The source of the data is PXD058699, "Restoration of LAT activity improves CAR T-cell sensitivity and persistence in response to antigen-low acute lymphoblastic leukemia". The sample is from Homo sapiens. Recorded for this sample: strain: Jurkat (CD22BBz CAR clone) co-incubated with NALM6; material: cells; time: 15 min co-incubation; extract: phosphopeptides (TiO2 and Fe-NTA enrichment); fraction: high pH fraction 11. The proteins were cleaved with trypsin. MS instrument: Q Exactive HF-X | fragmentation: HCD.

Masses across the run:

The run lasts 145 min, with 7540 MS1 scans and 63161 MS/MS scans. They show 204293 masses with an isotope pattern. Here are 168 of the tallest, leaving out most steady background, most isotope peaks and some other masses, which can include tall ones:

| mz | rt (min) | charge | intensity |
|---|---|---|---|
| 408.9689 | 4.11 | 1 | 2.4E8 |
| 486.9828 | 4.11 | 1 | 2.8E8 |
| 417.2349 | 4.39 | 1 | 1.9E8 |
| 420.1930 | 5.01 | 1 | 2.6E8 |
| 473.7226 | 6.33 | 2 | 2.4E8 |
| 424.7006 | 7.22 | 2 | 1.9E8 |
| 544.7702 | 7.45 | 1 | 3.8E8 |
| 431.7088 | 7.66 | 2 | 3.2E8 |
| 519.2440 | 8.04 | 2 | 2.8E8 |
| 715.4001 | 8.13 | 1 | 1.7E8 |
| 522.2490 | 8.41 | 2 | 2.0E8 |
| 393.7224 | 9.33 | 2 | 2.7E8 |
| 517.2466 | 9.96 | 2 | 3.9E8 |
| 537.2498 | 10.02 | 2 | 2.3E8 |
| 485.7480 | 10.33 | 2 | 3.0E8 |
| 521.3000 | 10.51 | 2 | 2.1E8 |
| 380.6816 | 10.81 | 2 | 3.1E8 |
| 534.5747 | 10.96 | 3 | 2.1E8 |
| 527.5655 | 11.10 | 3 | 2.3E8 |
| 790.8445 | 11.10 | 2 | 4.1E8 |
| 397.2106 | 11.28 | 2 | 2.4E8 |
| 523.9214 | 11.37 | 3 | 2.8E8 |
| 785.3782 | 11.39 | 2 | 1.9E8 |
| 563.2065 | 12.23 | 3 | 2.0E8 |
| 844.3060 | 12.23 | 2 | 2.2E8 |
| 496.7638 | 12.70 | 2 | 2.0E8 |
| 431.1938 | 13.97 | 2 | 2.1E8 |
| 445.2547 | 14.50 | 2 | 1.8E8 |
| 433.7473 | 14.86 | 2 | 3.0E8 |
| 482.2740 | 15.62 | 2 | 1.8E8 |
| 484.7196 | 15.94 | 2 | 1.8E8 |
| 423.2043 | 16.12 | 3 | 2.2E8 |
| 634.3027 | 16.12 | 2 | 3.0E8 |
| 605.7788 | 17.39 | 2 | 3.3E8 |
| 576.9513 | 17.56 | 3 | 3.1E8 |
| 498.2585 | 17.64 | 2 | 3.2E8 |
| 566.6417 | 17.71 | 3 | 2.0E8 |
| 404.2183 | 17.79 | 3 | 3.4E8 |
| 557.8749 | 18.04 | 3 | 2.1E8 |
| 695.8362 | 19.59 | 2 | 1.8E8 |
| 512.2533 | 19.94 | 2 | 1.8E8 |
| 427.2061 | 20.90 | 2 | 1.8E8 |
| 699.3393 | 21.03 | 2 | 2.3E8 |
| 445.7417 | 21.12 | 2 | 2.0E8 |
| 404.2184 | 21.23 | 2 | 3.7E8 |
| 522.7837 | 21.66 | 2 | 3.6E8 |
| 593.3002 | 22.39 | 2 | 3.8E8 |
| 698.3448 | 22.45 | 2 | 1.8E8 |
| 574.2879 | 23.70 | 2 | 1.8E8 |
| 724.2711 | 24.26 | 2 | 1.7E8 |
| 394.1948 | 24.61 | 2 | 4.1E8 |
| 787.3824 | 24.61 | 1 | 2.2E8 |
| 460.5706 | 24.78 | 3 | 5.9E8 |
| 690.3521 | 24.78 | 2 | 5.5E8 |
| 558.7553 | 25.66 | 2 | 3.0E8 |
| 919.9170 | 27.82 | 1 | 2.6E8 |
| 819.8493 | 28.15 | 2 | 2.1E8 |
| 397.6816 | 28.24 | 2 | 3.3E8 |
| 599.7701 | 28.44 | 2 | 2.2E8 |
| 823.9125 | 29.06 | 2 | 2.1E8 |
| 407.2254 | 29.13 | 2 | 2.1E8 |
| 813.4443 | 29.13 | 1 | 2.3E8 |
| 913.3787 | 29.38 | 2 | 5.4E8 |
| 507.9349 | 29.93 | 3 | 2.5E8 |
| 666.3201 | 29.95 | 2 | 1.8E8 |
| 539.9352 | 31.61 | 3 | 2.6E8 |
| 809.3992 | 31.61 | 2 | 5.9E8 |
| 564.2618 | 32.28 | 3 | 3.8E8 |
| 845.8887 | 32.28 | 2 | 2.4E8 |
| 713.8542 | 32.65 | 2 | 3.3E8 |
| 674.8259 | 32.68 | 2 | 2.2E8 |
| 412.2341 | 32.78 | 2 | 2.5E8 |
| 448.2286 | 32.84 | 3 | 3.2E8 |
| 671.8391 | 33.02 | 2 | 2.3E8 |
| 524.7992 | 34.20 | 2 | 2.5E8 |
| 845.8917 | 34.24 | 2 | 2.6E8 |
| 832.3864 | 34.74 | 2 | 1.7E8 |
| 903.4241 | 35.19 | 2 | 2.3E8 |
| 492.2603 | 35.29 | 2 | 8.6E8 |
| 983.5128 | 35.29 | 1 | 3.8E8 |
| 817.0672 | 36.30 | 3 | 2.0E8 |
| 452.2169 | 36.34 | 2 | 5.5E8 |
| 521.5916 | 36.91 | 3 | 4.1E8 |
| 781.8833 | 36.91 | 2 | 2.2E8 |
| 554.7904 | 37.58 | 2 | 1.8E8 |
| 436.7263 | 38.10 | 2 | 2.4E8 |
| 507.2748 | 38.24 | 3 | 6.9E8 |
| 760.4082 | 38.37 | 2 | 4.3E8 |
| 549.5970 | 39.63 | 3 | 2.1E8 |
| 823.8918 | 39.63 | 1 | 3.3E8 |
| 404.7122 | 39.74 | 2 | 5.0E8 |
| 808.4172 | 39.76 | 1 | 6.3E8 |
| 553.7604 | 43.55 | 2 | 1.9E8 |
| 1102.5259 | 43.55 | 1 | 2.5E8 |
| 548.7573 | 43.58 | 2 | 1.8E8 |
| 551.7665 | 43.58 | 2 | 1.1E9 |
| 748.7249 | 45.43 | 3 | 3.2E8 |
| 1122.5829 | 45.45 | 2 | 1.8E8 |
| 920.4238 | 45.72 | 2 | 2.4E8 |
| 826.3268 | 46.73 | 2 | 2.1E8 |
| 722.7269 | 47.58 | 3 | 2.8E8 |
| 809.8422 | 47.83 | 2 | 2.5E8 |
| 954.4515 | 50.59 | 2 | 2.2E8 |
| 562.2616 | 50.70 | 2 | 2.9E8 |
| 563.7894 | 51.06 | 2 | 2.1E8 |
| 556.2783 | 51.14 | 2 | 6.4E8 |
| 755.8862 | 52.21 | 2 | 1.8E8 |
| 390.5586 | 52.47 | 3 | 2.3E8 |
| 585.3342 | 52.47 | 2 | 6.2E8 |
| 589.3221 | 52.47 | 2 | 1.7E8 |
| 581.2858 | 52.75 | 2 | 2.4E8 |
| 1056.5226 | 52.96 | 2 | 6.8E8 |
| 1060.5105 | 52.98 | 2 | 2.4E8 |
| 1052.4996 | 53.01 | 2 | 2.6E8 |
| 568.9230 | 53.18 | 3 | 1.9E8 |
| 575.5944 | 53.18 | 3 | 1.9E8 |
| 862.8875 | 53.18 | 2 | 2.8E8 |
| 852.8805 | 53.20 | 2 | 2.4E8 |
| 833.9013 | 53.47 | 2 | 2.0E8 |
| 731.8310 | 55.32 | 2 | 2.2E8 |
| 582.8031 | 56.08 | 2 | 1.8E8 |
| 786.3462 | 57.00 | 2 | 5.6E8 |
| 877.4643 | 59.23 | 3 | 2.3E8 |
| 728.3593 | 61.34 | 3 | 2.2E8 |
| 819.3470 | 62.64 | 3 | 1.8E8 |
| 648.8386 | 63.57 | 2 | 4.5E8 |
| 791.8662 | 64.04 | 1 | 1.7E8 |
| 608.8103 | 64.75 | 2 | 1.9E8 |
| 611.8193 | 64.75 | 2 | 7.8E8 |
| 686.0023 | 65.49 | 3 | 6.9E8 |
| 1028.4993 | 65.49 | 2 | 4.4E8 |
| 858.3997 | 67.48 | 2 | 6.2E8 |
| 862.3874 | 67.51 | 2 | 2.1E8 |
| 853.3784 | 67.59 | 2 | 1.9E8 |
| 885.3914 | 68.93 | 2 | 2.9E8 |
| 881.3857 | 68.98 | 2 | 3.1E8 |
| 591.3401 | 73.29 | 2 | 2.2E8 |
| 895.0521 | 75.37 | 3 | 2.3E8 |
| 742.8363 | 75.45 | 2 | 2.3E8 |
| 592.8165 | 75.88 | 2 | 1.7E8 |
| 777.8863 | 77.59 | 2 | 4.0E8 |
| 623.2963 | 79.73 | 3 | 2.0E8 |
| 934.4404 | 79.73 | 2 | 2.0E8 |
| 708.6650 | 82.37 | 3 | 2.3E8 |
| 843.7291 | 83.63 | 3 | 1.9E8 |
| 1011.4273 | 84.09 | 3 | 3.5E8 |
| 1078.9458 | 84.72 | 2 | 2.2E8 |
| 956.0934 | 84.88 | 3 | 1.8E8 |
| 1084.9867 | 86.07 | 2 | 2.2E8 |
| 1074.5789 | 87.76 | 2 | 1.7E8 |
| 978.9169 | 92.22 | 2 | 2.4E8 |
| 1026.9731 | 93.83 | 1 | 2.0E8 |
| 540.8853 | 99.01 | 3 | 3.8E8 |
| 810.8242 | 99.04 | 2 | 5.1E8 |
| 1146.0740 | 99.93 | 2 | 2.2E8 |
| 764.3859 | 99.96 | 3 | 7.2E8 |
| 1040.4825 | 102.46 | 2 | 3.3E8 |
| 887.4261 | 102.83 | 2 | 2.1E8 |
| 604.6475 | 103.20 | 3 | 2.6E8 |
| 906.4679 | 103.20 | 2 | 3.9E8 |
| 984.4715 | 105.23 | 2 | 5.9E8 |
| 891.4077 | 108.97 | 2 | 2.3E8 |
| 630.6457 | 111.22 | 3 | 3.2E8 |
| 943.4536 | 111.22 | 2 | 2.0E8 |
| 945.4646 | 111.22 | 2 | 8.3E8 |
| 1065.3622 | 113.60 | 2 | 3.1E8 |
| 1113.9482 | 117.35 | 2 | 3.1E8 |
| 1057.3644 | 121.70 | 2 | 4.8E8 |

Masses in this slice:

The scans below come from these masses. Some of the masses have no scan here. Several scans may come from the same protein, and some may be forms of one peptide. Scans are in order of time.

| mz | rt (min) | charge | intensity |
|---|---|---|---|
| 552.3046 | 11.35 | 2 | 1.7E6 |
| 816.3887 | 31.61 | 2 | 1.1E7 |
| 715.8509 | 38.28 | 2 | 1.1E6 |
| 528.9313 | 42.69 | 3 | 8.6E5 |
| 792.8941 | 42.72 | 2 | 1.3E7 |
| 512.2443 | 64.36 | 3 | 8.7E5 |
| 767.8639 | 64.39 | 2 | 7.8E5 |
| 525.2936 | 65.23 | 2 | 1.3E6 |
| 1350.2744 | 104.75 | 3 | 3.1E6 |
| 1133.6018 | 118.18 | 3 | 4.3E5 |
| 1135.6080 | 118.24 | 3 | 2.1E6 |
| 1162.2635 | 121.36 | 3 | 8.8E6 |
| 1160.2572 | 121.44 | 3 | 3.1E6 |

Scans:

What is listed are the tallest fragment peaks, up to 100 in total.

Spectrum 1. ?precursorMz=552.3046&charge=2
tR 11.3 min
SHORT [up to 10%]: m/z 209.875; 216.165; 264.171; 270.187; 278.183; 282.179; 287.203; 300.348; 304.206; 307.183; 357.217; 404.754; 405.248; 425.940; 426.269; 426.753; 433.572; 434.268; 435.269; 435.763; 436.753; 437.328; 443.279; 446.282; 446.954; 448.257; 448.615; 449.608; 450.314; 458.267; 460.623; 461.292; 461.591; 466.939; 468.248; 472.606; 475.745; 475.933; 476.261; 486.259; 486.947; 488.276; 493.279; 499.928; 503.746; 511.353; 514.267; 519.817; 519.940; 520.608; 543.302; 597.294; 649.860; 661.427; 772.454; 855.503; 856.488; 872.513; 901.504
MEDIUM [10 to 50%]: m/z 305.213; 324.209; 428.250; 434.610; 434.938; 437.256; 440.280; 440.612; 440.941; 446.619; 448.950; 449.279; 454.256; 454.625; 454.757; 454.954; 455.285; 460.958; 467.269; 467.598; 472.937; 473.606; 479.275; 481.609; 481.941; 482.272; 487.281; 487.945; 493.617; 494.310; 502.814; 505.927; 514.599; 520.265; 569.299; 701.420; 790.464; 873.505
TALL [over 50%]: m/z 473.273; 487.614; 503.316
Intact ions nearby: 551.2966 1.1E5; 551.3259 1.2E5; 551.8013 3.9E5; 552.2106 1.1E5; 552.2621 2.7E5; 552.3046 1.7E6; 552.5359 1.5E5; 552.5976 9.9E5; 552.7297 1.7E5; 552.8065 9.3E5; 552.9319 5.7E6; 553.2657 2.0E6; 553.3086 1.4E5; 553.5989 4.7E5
Peaks accounted for: 305.213 [y3 +PGK(+4)], 437.328 [y4 +K(+4)], 661.427 [y6 +SH], 790.464 [y7 +E], 287.203 [y3-H2O], 772.454 [y7-H2O], 873.505 [y8-H3PO4], 437.256 [y8-H3PO4++], 216.165 [b2-H3PO4], 569.299 [b5-H3PO4], 701.420 [b6-H3PO4], 855.503 [b8-H3PO4], 428.250 [b8-H3PO4++], 503.316 [precursor-H3PO4++], 543.302 [precursor-H2O++], 357.217 [internal SHK(+4)], 486.259 [internal ESHK(+4)]
Candidate: K(+4)T(ph)ESHK(+4)PGK(+4)
Match confidence: very strong
Competing matches: none
From: Histone H2A type 2-B (H2AC21, Q8IUE6)

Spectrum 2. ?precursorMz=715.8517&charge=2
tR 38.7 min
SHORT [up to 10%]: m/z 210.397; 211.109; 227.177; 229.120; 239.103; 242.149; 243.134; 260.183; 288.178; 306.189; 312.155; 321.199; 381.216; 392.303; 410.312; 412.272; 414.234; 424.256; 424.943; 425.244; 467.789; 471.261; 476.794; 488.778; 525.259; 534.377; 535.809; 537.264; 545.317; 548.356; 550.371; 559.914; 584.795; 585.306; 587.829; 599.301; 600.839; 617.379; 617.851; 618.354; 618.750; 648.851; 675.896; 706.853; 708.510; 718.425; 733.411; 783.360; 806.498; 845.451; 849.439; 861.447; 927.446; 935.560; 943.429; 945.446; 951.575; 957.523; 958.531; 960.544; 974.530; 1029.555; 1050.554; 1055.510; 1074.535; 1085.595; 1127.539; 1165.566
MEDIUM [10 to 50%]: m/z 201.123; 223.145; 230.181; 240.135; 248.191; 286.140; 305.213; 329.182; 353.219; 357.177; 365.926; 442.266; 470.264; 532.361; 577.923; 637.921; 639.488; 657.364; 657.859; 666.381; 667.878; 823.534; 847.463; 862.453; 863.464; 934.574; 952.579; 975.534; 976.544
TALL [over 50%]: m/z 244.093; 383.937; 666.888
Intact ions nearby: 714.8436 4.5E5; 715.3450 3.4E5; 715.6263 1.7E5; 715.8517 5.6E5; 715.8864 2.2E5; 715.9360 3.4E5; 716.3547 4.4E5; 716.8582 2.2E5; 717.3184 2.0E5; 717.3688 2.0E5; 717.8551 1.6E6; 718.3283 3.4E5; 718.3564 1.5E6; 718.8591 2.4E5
Peaks accounted for: nothing assigned
Candidate: no reliable match

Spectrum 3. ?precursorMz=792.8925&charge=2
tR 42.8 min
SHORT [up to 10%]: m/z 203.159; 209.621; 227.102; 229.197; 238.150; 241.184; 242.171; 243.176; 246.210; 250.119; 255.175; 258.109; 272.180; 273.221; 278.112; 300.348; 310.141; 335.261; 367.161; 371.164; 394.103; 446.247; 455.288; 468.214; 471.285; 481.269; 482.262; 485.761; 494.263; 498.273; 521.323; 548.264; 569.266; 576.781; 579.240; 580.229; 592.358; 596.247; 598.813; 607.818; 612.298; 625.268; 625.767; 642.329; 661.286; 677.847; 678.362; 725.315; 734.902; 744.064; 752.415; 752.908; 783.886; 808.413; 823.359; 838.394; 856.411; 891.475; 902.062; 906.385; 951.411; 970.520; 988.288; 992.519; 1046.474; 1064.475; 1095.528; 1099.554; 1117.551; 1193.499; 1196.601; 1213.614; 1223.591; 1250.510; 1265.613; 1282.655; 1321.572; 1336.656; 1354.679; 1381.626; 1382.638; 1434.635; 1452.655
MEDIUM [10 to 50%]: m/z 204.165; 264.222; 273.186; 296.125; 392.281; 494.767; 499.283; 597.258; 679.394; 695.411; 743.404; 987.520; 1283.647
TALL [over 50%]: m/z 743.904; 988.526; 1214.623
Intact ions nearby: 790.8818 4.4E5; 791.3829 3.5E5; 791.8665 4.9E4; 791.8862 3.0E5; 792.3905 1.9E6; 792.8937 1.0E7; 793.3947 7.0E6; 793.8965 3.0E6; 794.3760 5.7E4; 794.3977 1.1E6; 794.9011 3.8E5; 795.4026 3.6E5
Peaks accounted for: 264.222 [y2 +LK(+4)], 335.261 [y3 +A], 392.281 [y4 +G], 521.323 [y5 +E], 592.358 [y6 +A], 679.394 [y7 +S], 891.475 [y9 +PD], 446.247 [y9++], 988.526 [y10 +P], 494.767 [y10++], 1214.623 [y12 +PE], 607.818 [y12++], 1381.626 [y13 +S(ph)], 1452.655 [y14 +A], 204.165 [b2 +K(+4)A], 371.164 [b3 +S(ph)], 468.214 [b4 +P], 597.258 [b5 +E], 906.385 [b8 +PPD], 1064.475 [b10 +SA], 1193.499 [b11 +E], 1250.510 [b12 +G], 625.767 [b12++], 1321.572 [b13 +A], 661.286 [b13++], 1434.635 [b14 +L], 246.210 [y2-H2O], 970.520 [y10-H2O], 485.761 [y10-H2O++], 1099.554 [y11-H2O], 1196.601 [y12-H2O], 598.813 [y12-H2O++], 1283.647 [y13-H3PO4], 642.329 [y13-H3PO4++], 1354.679 [y14-H3PO4], 677.847 [y14-H3PO4++], 273.186 [b3-H3PO4], 499.283 [b5-H3PO4], 579.240 [b5-H2O], 580.229 [b5-NH3], 808.413 [b8-H3PO4], 1095.528 [b11-H3PO4], 548.264 [b11-H3PO4++], 576.781 [b12-H3PO4++], 1223.591 [b13-H3PO4], 612.298 [b13-H3PO4++], 1336.656 [b14-H3PO4], 569.266 [a5], 743.904 [precursor-H3PO4++], 783.886 [precursor-H2O++], 227.102 [internal PE], 258.109 [internal AEG], 310.141 [internal PPD], 394.103 [internal S(ph)PE], 1382.638 [y13 iso1]
Candidate: K(+4)AS(ph)PEPPDSAEGALK(+4)
Match confidence: very strong
Competing matches: none
From: Probable E3 ubiquitin-protein ligase IRF2BPL (IRF2BPL, Q9H1B7)

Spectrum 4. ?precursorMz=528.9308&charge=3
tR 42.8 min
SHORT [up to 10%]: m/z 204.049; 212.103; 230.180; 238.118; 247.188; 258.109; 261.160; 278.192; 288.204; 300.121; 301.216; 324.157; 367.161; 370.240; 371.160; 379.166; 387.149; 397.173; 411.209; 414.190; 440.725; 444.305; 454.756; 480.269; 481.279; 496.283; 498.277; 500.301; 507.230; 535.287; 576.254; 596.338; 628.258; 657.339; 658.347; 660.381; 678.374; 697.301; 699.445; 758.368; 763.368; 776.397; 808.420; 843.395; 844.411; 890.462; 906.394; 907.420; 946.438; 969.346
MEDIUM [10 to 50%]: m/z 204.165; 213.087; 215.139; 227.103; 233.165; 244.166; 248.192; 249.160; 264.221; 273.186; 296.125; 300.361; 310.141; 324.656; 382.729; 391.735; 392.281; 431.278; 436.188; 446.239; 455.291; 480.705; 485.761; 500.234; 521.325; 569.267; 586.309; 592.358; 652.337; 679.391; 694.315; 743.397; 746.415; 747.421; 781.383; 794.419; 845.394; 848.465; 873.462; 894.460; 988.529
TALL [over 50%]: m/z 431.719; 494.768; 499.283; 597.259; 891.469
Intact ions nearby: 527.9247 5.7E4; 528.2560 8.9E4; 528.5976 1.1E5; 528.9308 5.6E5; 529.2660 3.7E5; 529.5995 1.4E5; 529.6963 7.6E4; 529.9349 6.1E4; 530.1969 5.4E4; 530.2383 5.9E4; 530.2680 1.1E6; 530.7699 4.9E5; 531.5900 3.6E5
Same neutral mass as scan 3, at another charge and at about the same time. The peaks in common include that scan's y4, y5, y6, y7, y9, y9++, y10 and y10++.
Peaks accounted for: 264.221 [y2 +LK(+4)], 392.281 [y4 +GA], 521.325 [y5 +E], 592.358 [y6 +A], 679.391 [y7 +S], 794.419 [y8 +D], 891.469 [y9 +P], 446.239 [y9++], 988.529 [y10 +P], 494.768 [y10++], 204.165 [b2 +K(+4)A], 371.160 [b3 +S(ph)], 597.259 [b5 +PE], 694.315 [b6 +P], 906.394 [b8 +PD], 776.397 [y8-H2O], 873.462 [y9-H2O], 485.761 [y10-H2O++], 273.186 [b3-H3PO4], 370.240 [b4-H3PO4], 499.283 [b5-H3PO4], 596.338 [b6-H3PO4], 808.420 [b8-H3PO4], 569.267 [a5], 258.109 [internal AEG], 300.121 [internal PDS], 310.141 [internal PPD], 324.157 [internal PEP], 397.173 [internal PPDS]
Candidate: K(+4)AS(ph)PEPPDSAEGALK(+4)
Match confidence: very strong
Competing matches: none
From: Probable E3 ubiquitin-protein ligase IRF2BPL (IRF2BPL, Q9H1B7)

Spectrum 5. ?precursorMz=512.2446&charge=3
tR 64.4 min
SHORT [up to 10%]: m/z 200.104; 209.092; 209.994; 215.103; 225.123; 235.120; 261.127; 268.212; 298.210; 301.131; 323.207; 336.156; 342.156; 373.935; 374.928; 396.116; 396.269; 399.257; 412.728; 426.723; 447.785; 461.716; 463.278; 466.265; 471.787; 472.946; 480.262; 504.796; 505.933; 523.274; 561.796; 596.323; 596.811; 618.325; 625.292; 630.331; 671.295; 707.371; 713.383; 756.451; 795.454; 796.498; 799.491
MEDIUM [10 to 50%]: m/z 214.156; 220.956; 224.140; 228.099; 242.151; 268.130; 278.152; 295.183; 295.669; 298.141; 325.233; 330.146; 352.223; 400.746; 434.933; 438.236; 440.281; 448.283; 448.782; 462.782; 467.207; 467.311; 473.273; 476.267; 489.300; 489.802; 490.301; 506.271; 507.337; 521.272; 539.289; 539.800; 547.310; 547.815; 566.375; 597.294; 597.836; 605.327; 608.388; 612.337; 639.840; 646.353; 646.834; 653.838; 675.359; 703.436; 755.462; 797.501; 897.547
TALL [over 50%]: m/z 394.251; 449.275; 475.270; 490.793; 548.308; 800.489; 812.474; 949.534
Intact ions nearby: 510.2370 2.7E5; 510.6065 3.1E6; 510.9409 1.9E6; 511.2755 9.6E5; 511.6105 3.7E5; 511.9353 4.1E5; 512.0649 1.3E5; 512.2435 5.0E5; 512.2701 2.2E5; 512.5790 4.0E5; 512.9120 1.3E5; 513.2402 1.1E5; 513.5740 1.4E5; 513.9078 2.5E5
Peaks accounted for: 295.183 [y2 +NR(+6)], 394.251 [y3 +V], 507.337 [y4 +I], 608.388 [y5 +T], 812.474 [y7 +GF], 949.534 [y8 +H], 475.270 [y8++], 605.327 [y10++ +PY], 795.454 [y7-NH3], 466.265 [y8-H2O++], 596.323 [y10-H2O++], 596.811 [y10-NH3++], 639.840 [y11-H3PO4++], 675.359 [y12-H3PO4++], 228.099 [b3-H3PO4], 342.156 [internal HGF]
Candidate: SAS(ph)PYHGFTIVNR(+6)
Match confidence: very strong
Competing matches: none
From: mRNA-decapping enzyme 1A (DCP1A, Q9NPI6)

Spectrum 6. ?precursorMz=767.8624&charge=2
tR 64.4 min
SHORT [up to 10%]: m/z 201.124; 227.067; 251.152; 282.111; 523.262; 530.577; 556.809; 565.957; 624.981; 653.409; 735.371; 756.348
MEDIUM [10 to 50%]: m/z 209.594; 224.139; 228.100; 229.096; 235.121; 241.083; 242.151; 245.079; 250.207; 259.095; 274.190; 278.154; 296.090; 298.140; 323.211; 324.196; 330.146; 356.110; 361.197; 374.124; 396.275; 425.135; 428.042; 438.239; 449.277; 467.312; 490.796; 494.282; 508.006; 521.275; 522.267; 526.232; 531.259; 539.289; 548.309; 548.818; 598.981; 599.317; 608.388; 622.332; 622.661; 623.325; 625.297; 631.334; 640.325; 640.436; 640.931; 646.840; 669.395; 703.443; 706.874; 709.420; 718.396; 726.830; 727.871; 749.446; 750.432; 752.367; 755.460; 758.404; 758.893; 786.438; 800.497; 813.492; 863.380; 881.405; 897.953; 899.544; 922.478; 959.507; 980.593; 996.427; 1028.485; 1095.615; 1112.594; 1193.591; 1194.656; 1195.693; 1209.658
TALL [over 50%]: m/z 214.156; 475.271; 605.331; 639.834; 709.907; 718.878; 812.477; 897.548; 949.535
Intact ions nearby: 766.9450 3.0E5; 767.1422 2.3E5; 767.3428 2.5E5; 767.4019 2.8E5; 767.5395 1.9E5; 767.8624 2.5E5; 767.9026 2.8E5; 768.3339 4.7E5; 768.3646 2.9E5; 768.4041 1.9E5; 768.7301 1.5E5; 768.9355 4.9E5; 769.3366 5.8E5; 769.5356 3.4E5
The same neutral mass as scan 5, in a different charge state and at about the same time. Shared peaks include scan 5's y5, y7, y8, y8++ and y10++.
Peaks accounted for: 608.388 [y5], 755.460 [y6 +F], 812.477 [y7 +G], 949.535 [y8 +H], 475.271 [y8++], 1112.594 [y9 +Y], 556.809 [y9++], 1209.658 [y10 +P], 605.331 [y10++], 278.154 [y2-NH3], 639.834 [y11-H3PO4++], 228.100 [b3-H3PO4], 718.878 [precursor-H3PO4++]
Candidate: SAS(ph)PYHGFTIVNR(+6)
Match confidence: strong
Competing matches: S(ph)ASPYHGFTIVNR(+6) (very weak)
The fragments leave the site open.
From: mRNA-decapping enzyme 1A (DCP1A, Q9NPI6)

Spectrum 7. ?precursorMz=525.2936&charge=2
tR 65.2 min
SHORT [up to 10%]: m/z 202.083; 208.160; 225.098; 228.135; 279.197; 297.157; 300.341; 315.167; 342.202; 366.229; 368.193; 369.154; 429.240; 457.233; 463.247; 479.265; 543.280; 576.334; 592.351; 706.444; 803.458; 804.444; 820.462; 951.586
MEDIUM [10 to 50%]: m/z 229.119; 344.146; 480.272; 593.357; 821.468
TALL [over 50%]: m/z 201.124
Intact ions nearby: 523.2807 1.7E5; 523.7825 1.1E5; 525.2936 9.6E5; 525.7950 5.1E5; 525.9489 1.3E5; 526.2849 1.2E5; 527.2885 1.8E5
Peaks accounted for: 208.160 [y2 +GK(+4)], 279.197 [y3 +A], 366.229 [y4 +S], 480.272 [y5 +N], 593.357 [y6 +L], 706.444 [y7 +I], 821.468 [y8 +D], 229.119 [b2 +DI], 344.146 [b3 +D], 457.233 [b4 +I], 463.247 [y5-NH3], 576.334 [y6-NH3], 803.458 [y8-H2O], 804.444 [y8-NH3], 201.124 [a2], 202.083 [internal NS], 228.135 [internal LN], 297.157 [internal LNS-H2O], 315.167 [internal LNS], 342.202 [internal IDI]
Candidate: DIDILNSAGK(+4)
Match confidence: very strong
Competing matches: none
From: SWI/SNF-related matrix-associated actin-dependent regulator of chromatin subfamily A member 5 (SMARCA5, O60264)

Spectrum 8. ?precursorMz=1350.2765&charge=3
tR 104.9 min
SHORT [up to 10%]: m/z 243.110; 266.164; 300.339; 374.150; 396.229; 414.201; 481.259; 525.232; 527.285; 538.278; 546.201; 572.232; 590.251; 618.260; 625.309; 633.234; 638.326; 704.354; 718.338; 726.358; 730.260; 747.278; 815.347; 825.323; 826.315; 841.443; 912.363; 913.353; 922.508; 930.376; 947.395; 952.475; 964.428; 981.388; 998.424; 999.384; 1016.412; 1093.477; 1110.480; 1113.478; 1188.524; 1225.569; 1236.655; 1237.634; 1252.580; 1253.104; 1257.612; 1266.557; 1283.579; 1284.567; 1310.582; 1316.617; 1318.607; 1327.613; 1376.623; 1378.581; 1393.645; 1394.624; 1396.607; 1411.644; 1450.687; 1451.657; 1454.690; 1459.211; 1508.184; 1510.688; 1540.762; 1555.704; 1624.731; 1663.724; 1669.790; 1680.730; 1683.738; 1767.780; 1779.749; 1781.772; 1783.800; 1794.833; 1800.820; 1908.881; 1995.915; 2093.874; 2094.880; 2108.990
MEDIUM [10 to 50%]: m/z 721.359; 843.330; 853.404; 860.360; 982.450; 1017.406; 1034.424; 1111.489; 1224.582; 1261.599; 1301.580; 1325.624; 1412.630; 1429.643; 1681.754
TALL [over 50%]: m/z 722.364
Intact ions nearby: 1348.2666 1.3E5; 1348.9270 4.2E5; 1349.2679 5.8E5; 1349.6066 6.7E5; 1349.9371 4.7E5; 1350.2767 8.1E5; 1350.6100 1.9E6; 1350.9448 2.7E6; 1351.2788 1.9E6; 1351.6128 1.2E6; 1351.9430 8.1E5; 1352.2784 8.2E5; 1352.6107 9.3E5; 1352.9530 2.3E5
Peaks accounted for: 266.164 [y2 +DK(+4)], 481.259 [y4 +SQ], 538.278 [y5 +G], 625.309 [y6 +S], 722.364 [y7 +P], 853.404 [y8 +M], 982.450 [y9 +E], 1111.489 [y10 +E], 1224.582 [y11 +L], 1325.624 [y12 +T], 1454.690 [y13 +E], 1555.704 [y14 +T], 1779.749 [y16 +GS(ph)], 2093.874 [y19 +SNL], 1310.582 [y24++], 1508.184 [y28++], 243.110 [b2 +NQ], 374.150 [b3 +M], 546.201 [b5 +GD], 633.234 [b6 +S], 747.278 [b7 +N], 860.360 [b8 +I], 947.395 [b9 +S], 1034.424 [b10 +S], 1301.580 [b13 +PGL], 1429.643 [b14 +Q], 704.354 [y7-H2O], 964.428 [y9-H2O], 1093.477 [y10-H2O], 1624.731 [y15-H3PO4], 1681.754 [y16-H3PO4], 1794.833 [y17-H3PO4], 1908.881 [y18-H3PO4], 1995.915 [y19-H3PO4], 2108.990 [y20-H3PO4], 1261.599 [y24-H3PO4++], 1450.687 [y27-H2O++], 1459.211 [y28-H3PO4++], 1800.820 [y34-H2O++], 730.260 [b7-NH3], 843.330 [b8-NH3], 930.376 [b9-NH3], 1016.412 [b10-H2O], 1017.406 [b10-NH3], 1113.478 [b11-H2O], 1283.579 [b13-H2O], 1284.567 [b13-NH3], 1411.644 [b14-H2O], 1412.630 [b14-NH3], 414.201 [internal QPST], 527.285 [internal PSTQL], 572.232 [internal PSGSQD], 2094.880 [y19 iso1]
Candidate: NQMGDSNISSPGLQPSTQLSNLGS(ph)TETLEEMPSGSQDK(+4)
Match confidence: strong
Competing matches: NQMGDSNISSPGLQPSTQLSNLGST(ph)ETLEEMPSGSQDK(+4) (very weak)
The fragments leave the site open.
From: mRNA-decapping enzyme 1A (DCP1A, Q9NPI6)

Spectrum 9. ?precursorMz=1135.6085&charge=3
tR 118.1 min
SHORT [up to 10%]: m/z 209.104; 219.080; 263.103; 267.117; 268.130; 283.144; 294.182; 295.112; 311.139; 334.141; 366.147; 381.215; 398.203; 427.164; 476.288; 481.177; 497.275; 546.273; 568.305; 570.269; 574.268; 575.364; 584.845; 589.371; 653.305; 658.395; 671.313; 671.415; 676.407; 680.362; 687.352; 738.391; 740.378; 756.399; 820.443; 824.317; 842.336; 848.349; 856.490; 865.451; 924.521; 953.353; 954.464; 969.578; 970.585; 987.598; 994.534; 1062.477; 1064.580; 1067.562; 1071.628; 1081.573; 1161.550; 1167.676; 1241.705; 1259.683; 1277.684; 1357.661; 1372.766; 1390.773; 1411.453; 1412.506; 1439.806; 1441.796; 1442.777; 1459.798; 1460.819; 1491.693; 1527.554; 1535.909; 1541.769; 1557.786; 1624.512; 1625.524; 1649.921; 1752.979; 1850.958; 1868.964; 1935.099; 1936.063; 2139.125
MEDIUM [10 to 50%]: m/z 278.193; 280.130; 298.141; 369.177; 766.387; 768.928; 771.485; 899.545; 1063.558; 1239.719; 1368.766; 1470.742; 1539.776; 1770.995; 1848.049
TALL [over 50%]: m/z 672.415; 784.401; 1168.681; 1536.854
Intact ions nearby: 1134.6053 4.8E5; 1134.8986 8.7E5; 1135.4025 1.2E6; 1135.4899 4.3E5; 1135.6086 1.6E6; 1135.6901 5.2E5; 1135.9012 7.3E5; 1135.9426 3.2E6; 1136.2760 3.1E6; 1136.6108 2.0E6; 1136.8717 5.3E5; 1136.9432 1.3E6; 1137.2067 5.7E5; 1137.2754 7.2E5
Peaks accounted for: 278.193 [y2 +PR(+6)], 575.364 [y5 +PSL], 672.415 [y6 +P], 771.485 [y7 +V], 899.545 [y8 +Q], 970.585 [y9 +A], 1071.628 [y10 +T], 1168.681 [y11 +P], 584.845 [y11++], 1239.719 [y12 +A], 1368.766 [y13 +E], 1439.806 [y14 +A], 1536.854 [y15 +P], 768.928 [y15++], 1848.049 [y18 +PTL], 924.521 [y18++], 209.104 [b2 +HA], 570.269 [b5 +PTY], 671.313 [b6 +T], 784.401 [b7 +I], 994.534 [b9 +PL], 1357.661 [b12 +S(ph)PV], 1470.742 [b13 +L], 1557.786 [b14 +S], 1868.964 [b17 +PTL], 653.305 [b6-H2O], 766.387 [b7-H2O], 1063.558 [b10-H3PO4], 1259.683 [b12-H3PO4], 1372.766 [b13-H3PO4], 1459.798 [b14-H3PO4], 1539.776 [b14-H2O], 1770.995 [b17-H3PO4], 1850.958 [b17-H2O], 280.130 [internal PAE-H2O], 294.182 [internal VPP], 298.141 [internal PAE], 369.177 [internal PAEA], 381.215 [internal VPPS], 398.203 [internal PTAQ], 497.275 [internal PTAQV], 574.268 [internal PLS(ph)PV], 687.352 [internal PLS(ph)PVL]
Candidate: HAPTYTIPLS(ph)PVLSPTLPAEAPTAQVPPSLPR(+6)
Match confidence: strong
Competing matches: none
From: mRNA-decapping enzyme 1A (DCP1A, Q9NPI6)

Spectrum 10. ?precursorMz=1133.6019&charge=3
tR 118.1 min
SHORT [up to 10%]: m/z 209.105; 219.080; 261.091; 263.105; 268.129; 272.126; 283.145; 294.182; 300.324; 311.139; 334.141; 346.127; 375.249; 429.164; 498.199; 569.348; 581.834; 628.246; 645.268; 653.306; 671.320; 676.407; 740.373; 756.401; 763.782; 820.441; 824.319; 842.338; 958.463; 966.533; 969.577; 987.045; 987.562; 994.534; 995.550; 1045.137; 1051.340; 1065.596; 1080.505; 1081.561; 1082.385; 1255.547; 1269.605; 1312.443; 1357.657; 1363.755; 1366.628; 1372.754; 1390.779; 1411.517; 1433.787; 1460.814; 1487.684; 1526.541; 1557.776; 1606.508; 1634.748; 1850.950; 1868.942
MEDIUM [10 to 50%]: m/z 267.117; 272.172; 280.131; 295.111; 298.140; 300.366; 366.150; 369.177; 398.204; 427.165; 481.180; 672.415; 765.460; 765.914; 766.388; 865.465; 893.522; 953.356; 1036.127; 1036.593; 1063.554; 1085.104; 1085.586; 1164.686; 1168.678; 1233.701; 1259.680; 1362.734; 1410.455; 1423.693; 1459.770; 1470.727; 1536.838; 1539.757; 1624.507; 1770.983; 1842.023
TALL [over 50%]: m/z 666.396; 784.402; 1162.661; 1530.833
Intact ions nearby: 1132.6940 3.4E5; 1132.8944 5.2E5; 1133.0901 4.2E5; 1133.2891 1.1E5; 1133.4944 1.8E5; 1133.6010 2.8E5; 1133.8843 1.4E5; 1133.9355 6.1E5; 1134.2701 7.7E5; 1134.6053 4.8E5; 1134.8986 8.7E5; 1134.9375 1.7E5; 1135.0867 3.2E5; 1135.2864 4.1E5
Against scan 9, the neutral mass is about 6.02 Da lighter. Recurring here: that scan's b2, b6, b7, b9, b12, b13, b14 and b17. Shifted by that mass: scan 9's y2 to 272.172, y5 to 569.348, y6 to 666.396, y7 to 765.460, y8 to 893.522.
Peaks accounted for: 272.172 [y2 +PR], 569.348 [y5 +PSL], 666.396 [y6 +P], 765.460 [y7 +V], 893.522 [y8 +Q], 1065.596 [y10 +TA], 1162.661 [y11 +P], 581.834 [y11++], 1233.701 [y12 +A], 1362.734 [y13 +E], 1433.787 [y14 +A], 1530.833 [y15 +P], 765.914 [y15++], 1842.023 [y18 +PTL], 1259.680 [y24++], 209.105 [b2 +HA], 671.320 [b6], 784.402 [b7 +I], 994.534 [b9 +PL], 1357.657 [b12 +S(ph)PV], 1470.727 [b13 +L], 1557.776 [b14 +S], 1868.942 [b17 +PTL], 653.306 [b6-H2O], 766.388 [b7-H2O], 1063.554 [b10-H3PO4], 1372.754 [b13-H3PO4], 1459.770 [b14-H3PO4], 1539.757 [b14-H2O], 1770.983 [b17-H3PO4], 1850.950 [b17-H2O], 756.401 [a7], 272.126 [internal AEA], 280.131 [internal PAE-H2O], 294.182 [internal VPP], 298.140 [internal PAE], 369.177 [internal PAEA], 398.204 [internal PTAQ]
Candidate: HAPTYTIPLS(ph)PVLSPTLPAEAPTAQVPPSLPR
Match confidence: strong
Competing matches: HAPTYTIPLSPVLS(ph)PTLPAEAPTAQVPPSLPR (very weak)
The fragments leave the site open.
From: mRNA-decapping enzyme 1A (DCP1A, Q9NPI6)

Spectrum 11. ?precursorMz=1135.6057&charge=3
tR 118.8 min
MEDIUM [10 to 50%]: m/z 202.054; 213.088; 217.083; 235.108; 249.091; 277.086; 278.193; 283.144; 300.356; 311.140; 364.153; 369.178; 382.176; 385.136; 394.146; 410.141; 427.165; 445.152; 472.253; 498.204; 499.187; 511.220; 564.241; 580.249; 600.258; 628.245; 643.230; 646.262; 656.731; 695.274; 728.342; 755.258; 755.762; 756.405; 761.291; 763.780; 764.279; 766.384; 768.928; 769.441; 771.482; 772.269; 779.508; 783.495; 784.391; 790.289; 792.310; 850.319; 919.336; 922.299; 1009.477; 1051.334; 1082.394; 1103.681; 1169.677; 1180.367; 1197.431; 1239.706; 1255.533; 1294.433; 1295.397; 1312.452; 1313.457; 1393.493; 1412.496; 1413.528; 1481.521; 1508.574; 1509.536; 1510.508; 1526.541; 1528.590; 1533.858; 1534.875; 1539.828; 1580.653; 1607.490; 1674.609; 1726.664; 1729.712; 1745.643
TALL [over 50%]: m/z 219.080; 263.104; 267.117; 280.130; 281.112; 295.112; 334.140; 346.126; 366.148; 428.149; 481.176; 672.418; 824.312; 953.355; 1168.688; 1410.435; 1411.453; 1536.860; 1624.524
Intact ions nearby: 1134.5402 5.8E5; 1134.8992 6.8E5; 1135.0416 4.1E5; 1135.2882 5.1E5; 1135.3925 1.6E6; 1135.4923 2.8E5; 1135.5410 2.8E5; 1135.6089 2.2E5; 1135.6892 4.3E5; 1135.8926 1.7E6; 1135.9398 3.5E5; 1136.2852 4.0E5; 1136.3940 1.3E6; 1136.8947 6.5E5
The same precursor as scan 9. Shared peaks include scan 9's b7, y2, y6, y7, y11, y12, y15 and y15++.
Peaks accounted for: 278.193 [y2 +PR(+6)], 672.418 [y6], 771.482 [y7 +V], 1168.688 [y11], 1239.706 [y12 +A], 1536.860 [y15 +PAE], 768.928 [y15++], 784.391 [b7], 766.384 [b7-H2O], 756.405 [a7]
Candidate: HAPTYTIPLS(ph)PVLSPTLPAEAPTAQVPPSLPR(+6)
Match confidence: weak
Competing matches: none
From: mRNA-decapping enzyme 1A (DCP1A, Q9NPI6), if the peptide is right

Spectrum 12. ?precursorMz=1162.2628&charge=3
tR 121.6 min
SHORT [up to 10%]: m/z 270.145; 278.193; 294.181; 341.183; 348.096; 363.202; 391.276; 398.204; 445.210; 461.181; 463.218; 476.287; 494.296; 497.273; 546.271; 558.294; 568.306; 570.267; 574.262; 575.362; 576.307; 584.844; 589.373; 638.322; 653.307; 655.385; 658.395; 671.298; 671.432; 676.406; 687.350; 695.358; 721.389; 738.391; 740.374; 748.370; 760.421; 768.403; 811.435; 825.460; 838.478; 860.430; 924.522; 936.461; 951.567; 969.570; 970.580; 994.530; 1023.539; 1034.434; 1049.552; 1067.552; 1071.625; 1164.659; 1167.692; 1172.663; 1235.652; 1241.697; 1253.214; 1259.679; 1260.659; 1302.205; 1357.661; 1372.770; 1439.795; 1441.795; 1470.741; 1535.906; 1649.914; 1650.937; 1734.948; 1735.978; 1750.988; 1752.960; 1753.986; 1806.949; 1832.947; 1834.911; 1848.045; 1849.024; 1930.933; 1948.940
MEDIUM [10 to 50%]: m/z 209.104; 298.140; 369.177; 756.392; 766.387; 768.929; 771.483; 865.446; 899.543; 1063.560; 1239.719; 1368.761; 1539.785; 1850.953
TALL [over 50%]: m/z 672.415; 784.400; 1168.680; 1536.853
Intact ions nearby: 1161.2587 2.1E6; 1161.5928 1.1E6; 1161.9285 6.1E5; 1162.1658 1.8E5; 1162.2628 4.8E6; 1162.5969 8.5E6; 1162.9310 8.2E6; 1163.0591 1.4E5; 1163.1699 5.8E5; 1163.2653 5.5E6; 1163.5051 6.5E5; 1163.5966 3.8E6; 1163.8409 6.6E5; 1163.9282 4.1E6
Relative to scan 9, this peptide measures about 79.96 Da heavier. The peaks in common include scan 9's y11++, y12, y13, y14, y15, y15++, y18 and y18++. Moved by the same mass: that scan's b17 to 1948.940.
Peaks accounted for: 278.193 [y2 +PR(+6)], 391.276 [y3 +L], 575.362 [y5 +PS], 672.415 [y6 +P], 771.483 [y7 +V], 899.543 [y8 +Q], 970.580 [y9 +A], 1071.625 [y10 +T], 1168.680 [y11 +P], 584.844 [y11++], 1239.719 [y12 +A], 1368.761 [y13 +E], 1439.795 [y14 +A], 1536.853 [y15 +P], 768.929 [y15++], 1750.988 [y17 +TL], 1848.045 [y18 +P], 924.522 [y18++], 1539.785 [y28++], 209.104 [b2 +HA], 570.267 [b5 +PTY], 784.400 [b7 +TI], 994.530 [b9 +PL], 1357.661 [b12 +S(ph)PV], 1470.741 [b13 +L], 1948.940 [b17], 655.385 [y6-NH3], 760.421 [y15-NH3++], 1302.205 [y25-H3PO4++], 653.307 [b6-H2O], 766.387 [b7-H2O], 1063.560 [b10-H3PO4], 1259.679 [b12-H3PO4], 1372.770 [b13-H3PO4], 1850.953 [b17-H3PO4], 270.145 [internal APT], 294.181 [internal VPP], 298.140 [internal PAE], 341.183 [internal APTA], 369.177 [internal PAEA], 398.204 [internal PTAQ], 463.218 [internal PTYT], 497.273 [internal PTAQV], 574.262 [internal PLS(ph)PV], 576.307 [internal PTYTI], 687.350 [internal PLS(ph)PVL]
Candidate: HAPTYTIPLS(ph)PVLS(ph)PTLPAEAPTAQVPPSLPR(+6)
Match confidence: very strong
Competing matches: none
From: mRNA-decapping enzyme 1A (DCP1A, Q9NPI6)

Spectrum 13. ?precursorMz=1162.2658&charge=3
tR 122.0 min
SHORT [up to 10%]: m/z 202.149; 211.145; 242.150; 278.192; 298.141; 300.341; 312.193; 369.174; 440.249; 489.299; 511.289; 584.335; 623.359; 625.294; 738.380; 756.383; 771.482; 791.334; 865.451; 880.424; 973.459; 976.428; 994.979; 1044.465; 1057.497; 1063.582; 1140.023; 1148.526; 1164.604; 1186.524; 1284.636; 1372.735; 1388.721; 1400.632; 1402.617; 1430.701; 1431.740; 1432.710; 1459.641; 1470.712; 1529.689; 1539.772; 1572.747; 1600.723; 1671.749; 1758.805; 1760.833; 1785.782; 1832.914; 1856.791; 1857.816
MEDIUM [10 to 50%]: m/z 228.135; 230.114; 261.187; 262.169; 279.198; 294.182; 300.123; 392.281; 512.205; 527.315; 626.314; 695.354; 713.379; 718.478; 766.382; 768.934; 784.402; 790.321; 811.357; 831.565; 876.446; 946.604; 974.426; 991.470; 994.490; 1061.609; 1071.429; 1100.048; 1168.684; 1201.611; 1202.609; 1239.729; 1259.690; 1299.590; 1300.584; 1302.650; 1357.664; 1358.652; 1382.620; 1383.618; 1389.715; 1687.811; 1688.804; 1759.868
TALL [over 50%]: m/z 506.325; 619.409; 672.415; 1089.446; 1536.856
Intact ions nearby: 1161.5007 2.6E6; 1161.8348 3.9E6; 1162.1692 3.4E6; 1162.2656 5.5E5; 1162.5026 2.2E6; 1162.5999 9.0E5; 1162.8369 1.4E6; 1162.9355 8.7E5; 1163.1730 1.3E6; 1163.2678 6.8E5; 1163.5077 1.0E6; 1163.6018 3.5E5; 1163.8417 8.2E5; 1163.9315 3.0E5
Same precursor as scan 12 and at about the same time. Shared peaks include scan 12's y2, y6, y7, y11, y12, y15, y15++ and y28++.
Peaks accounted for: 278.192 [y2 +PR(+6)], 672.415 [y6], 771.482 [y7 +V], 1168.684 [y11], 1239.729 [y12 +A], 1536.856 [y15 +PAE], 768.934 [y15++], 1302.650 [y24++], 1539.772 [y28++], 784.402 [b7], 1357.664 [b12], 527.315 [y10-H2O++], 766.382 [b7-H2O], 1259.690 [b12-H3PO4], 1284.636 [b24-H2O++], 294.182 [internal VPP], 298.141 [internal PAE], 312.193 [internal TIP]
Candidate: HAPTYTIPLS(ph)PVLS(ph)PTLPAEAPTAQVPPSLPR(+6)
Match confidence: strong
Competing matches: HAPTYTIPLS(ph)PVLSPT(ph)LPAEAPTAQVPPSLPR(+6) (very weak)
The fragments leave the site open.
From: mRNA-decapping enzyme 1A (DCP1A, Q9NPI6)

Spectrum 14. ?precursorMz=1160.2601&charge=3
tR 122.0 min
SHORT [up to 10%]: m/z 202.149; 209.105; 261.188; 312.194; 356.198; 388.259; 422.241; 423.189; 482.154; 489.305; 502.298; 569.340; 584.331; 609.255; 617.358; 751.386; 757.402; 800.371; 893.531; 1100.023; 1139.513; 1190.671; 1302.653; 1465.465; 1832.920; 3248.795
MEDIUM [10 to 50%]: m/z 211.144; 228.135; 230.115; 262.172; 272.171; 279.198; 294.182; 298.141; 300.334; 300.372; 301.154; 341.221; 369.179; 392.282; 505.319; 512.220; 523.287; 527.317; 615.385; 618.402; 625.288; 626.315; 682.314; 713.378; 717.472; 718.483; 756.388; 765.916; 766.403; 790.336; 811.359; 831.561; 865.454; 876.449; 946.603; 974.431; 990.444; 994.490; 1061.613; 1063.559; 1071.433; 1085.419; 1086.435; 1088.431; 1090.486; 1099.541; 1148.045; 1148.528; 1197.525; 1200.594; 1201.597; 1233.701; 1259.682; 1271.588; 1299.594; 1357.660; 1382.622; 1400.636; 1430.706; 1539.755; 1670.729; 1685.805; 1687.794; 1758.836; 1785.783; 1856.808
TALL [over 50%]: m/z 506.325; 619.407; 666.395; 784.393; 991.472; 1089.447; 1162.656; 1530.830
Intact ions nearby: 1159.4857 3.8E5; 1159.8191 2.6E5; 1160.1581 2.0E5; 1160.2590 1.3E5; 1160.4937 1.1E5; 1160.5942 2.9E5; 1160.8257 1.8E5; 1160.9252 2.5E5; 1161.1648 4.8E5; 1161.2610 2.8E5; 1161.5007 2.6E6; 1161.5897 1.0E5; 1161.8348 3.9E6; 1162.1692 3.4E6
Against scan 10, the neutral mass is about 79.97 Da heavier. Shared peaks include that scan's y2, y5, y6, y8, y11, y12, y15 and y15++.
Peaks accounted for: 272.171 [y2 +PR], 569.340 [y5 +PSL], 666.395 [y6 +P], 893.531 [y8 +QV], 1162.656 [y11 +PTA], 1233.701 [y12 +A], 617.358 [y12++], 1530.830 [y15 +PAE], 765.916 [y15++], 209.105 [b2 +HA], 784.393 [b7], 1357.660 [b12], 228.135 [y4-NH3++], 757.402 [y15-NH3++], 766.403 [b7-H2O], 1063.559 [b10-H3PO4], 1259.682 [b12-H3PO4], 1539.755 [b14-H3PO4], 294.182 [internal VPP], 298.141 [internal PAE], 301.154 [internal TAQ], 312.194 [internal TIP], 369.179 [internal PAEA], 422.241 [internal QVPP]
Candidate: HAPTYTIPLS(ph)PVLS(ph)PTLPAEAPTAQVPPSLPR
Match confidence: strong
Competing matches: none
From: mRNA-decapping enzyme 1A (DCP1A, Q9NPI6)

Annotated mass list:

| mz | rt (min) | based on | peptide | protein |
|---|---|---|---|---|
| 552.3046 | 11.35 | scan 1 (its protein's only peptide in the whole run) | K(+4)T(ph)ESHK(+4)PGK(+4) | H2AC21 (rests on one peptide) |
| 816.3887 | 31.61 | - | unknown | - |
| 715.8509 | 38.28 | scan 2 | unknown | - |
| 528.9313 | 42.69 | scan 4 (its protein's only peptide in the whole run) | K(+4)AS(ph)PEPPDSAEGALK(+4) | IRF2BPL (rests on one peptide) |
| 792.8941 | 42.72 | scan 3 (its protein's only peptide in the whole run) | K(+4)AS(ph)PEPPDSAEGALK(+4) | IRF2BPL (rests on one peptide) |
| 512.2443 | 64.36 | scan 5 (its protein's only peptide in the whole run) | SAS(ph)PYHGFTIVNR(+6) | DCP1A (rests on one peptide) |
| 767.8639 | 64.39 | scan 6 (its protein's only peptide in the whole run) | SAS(ph)PYHGFTIVNR(+6) (site uncertain) | DCP1A (rests on one peptide) |
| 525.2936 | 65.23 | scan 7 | DIDILNSAGK(+4) | SMARCA5 |
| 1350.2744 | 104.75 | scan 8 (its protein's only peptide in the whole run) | NQMGDSNISSPGLQPSTQLSNLGS(ph)TETLEEMPSGSQDK(+4) (site uncertain) | DCP1A (rests on one peptide) |
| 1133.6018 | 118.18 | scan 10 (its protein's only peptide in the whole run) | HAPTYTIPLS(ph)PVLSPTLPAEAPTAQVPPSLPR (site uncertain) | DCP1A (rests on one peptide) |
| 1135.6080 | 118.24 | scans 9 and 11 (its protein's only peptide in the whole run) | HAPTYTIPLS(ph)PVLSPTLPAEAPTAQVPPSLPR(+6) | DCP1A (rests on one peptide) |
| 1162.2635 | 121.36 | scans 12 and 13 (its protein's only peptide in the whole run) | HAPTYTIPLS(ph)PVLS(ph)PTLPAEAPTAQVPPSLPR(+6) | DCP1A (rests on one peptide) |
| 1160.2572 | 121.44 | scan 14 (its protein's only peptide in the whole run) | HAPTYTIPLS(ph)PVLS(ph)PTLPAEAPTAQVPPSLPR | DCP1A (rests on one peptide) |

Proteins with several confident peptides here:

- Scans 5, 6, 8, 9, 10, 12, 13 and 14: 3 peptides of mRNA-decapping enzyme 1A (DCP1A, Q9NPI6). These scans cover residues 60-72, 171-208 and 306-337 of its 582 residues. Scan 11 may belong here too.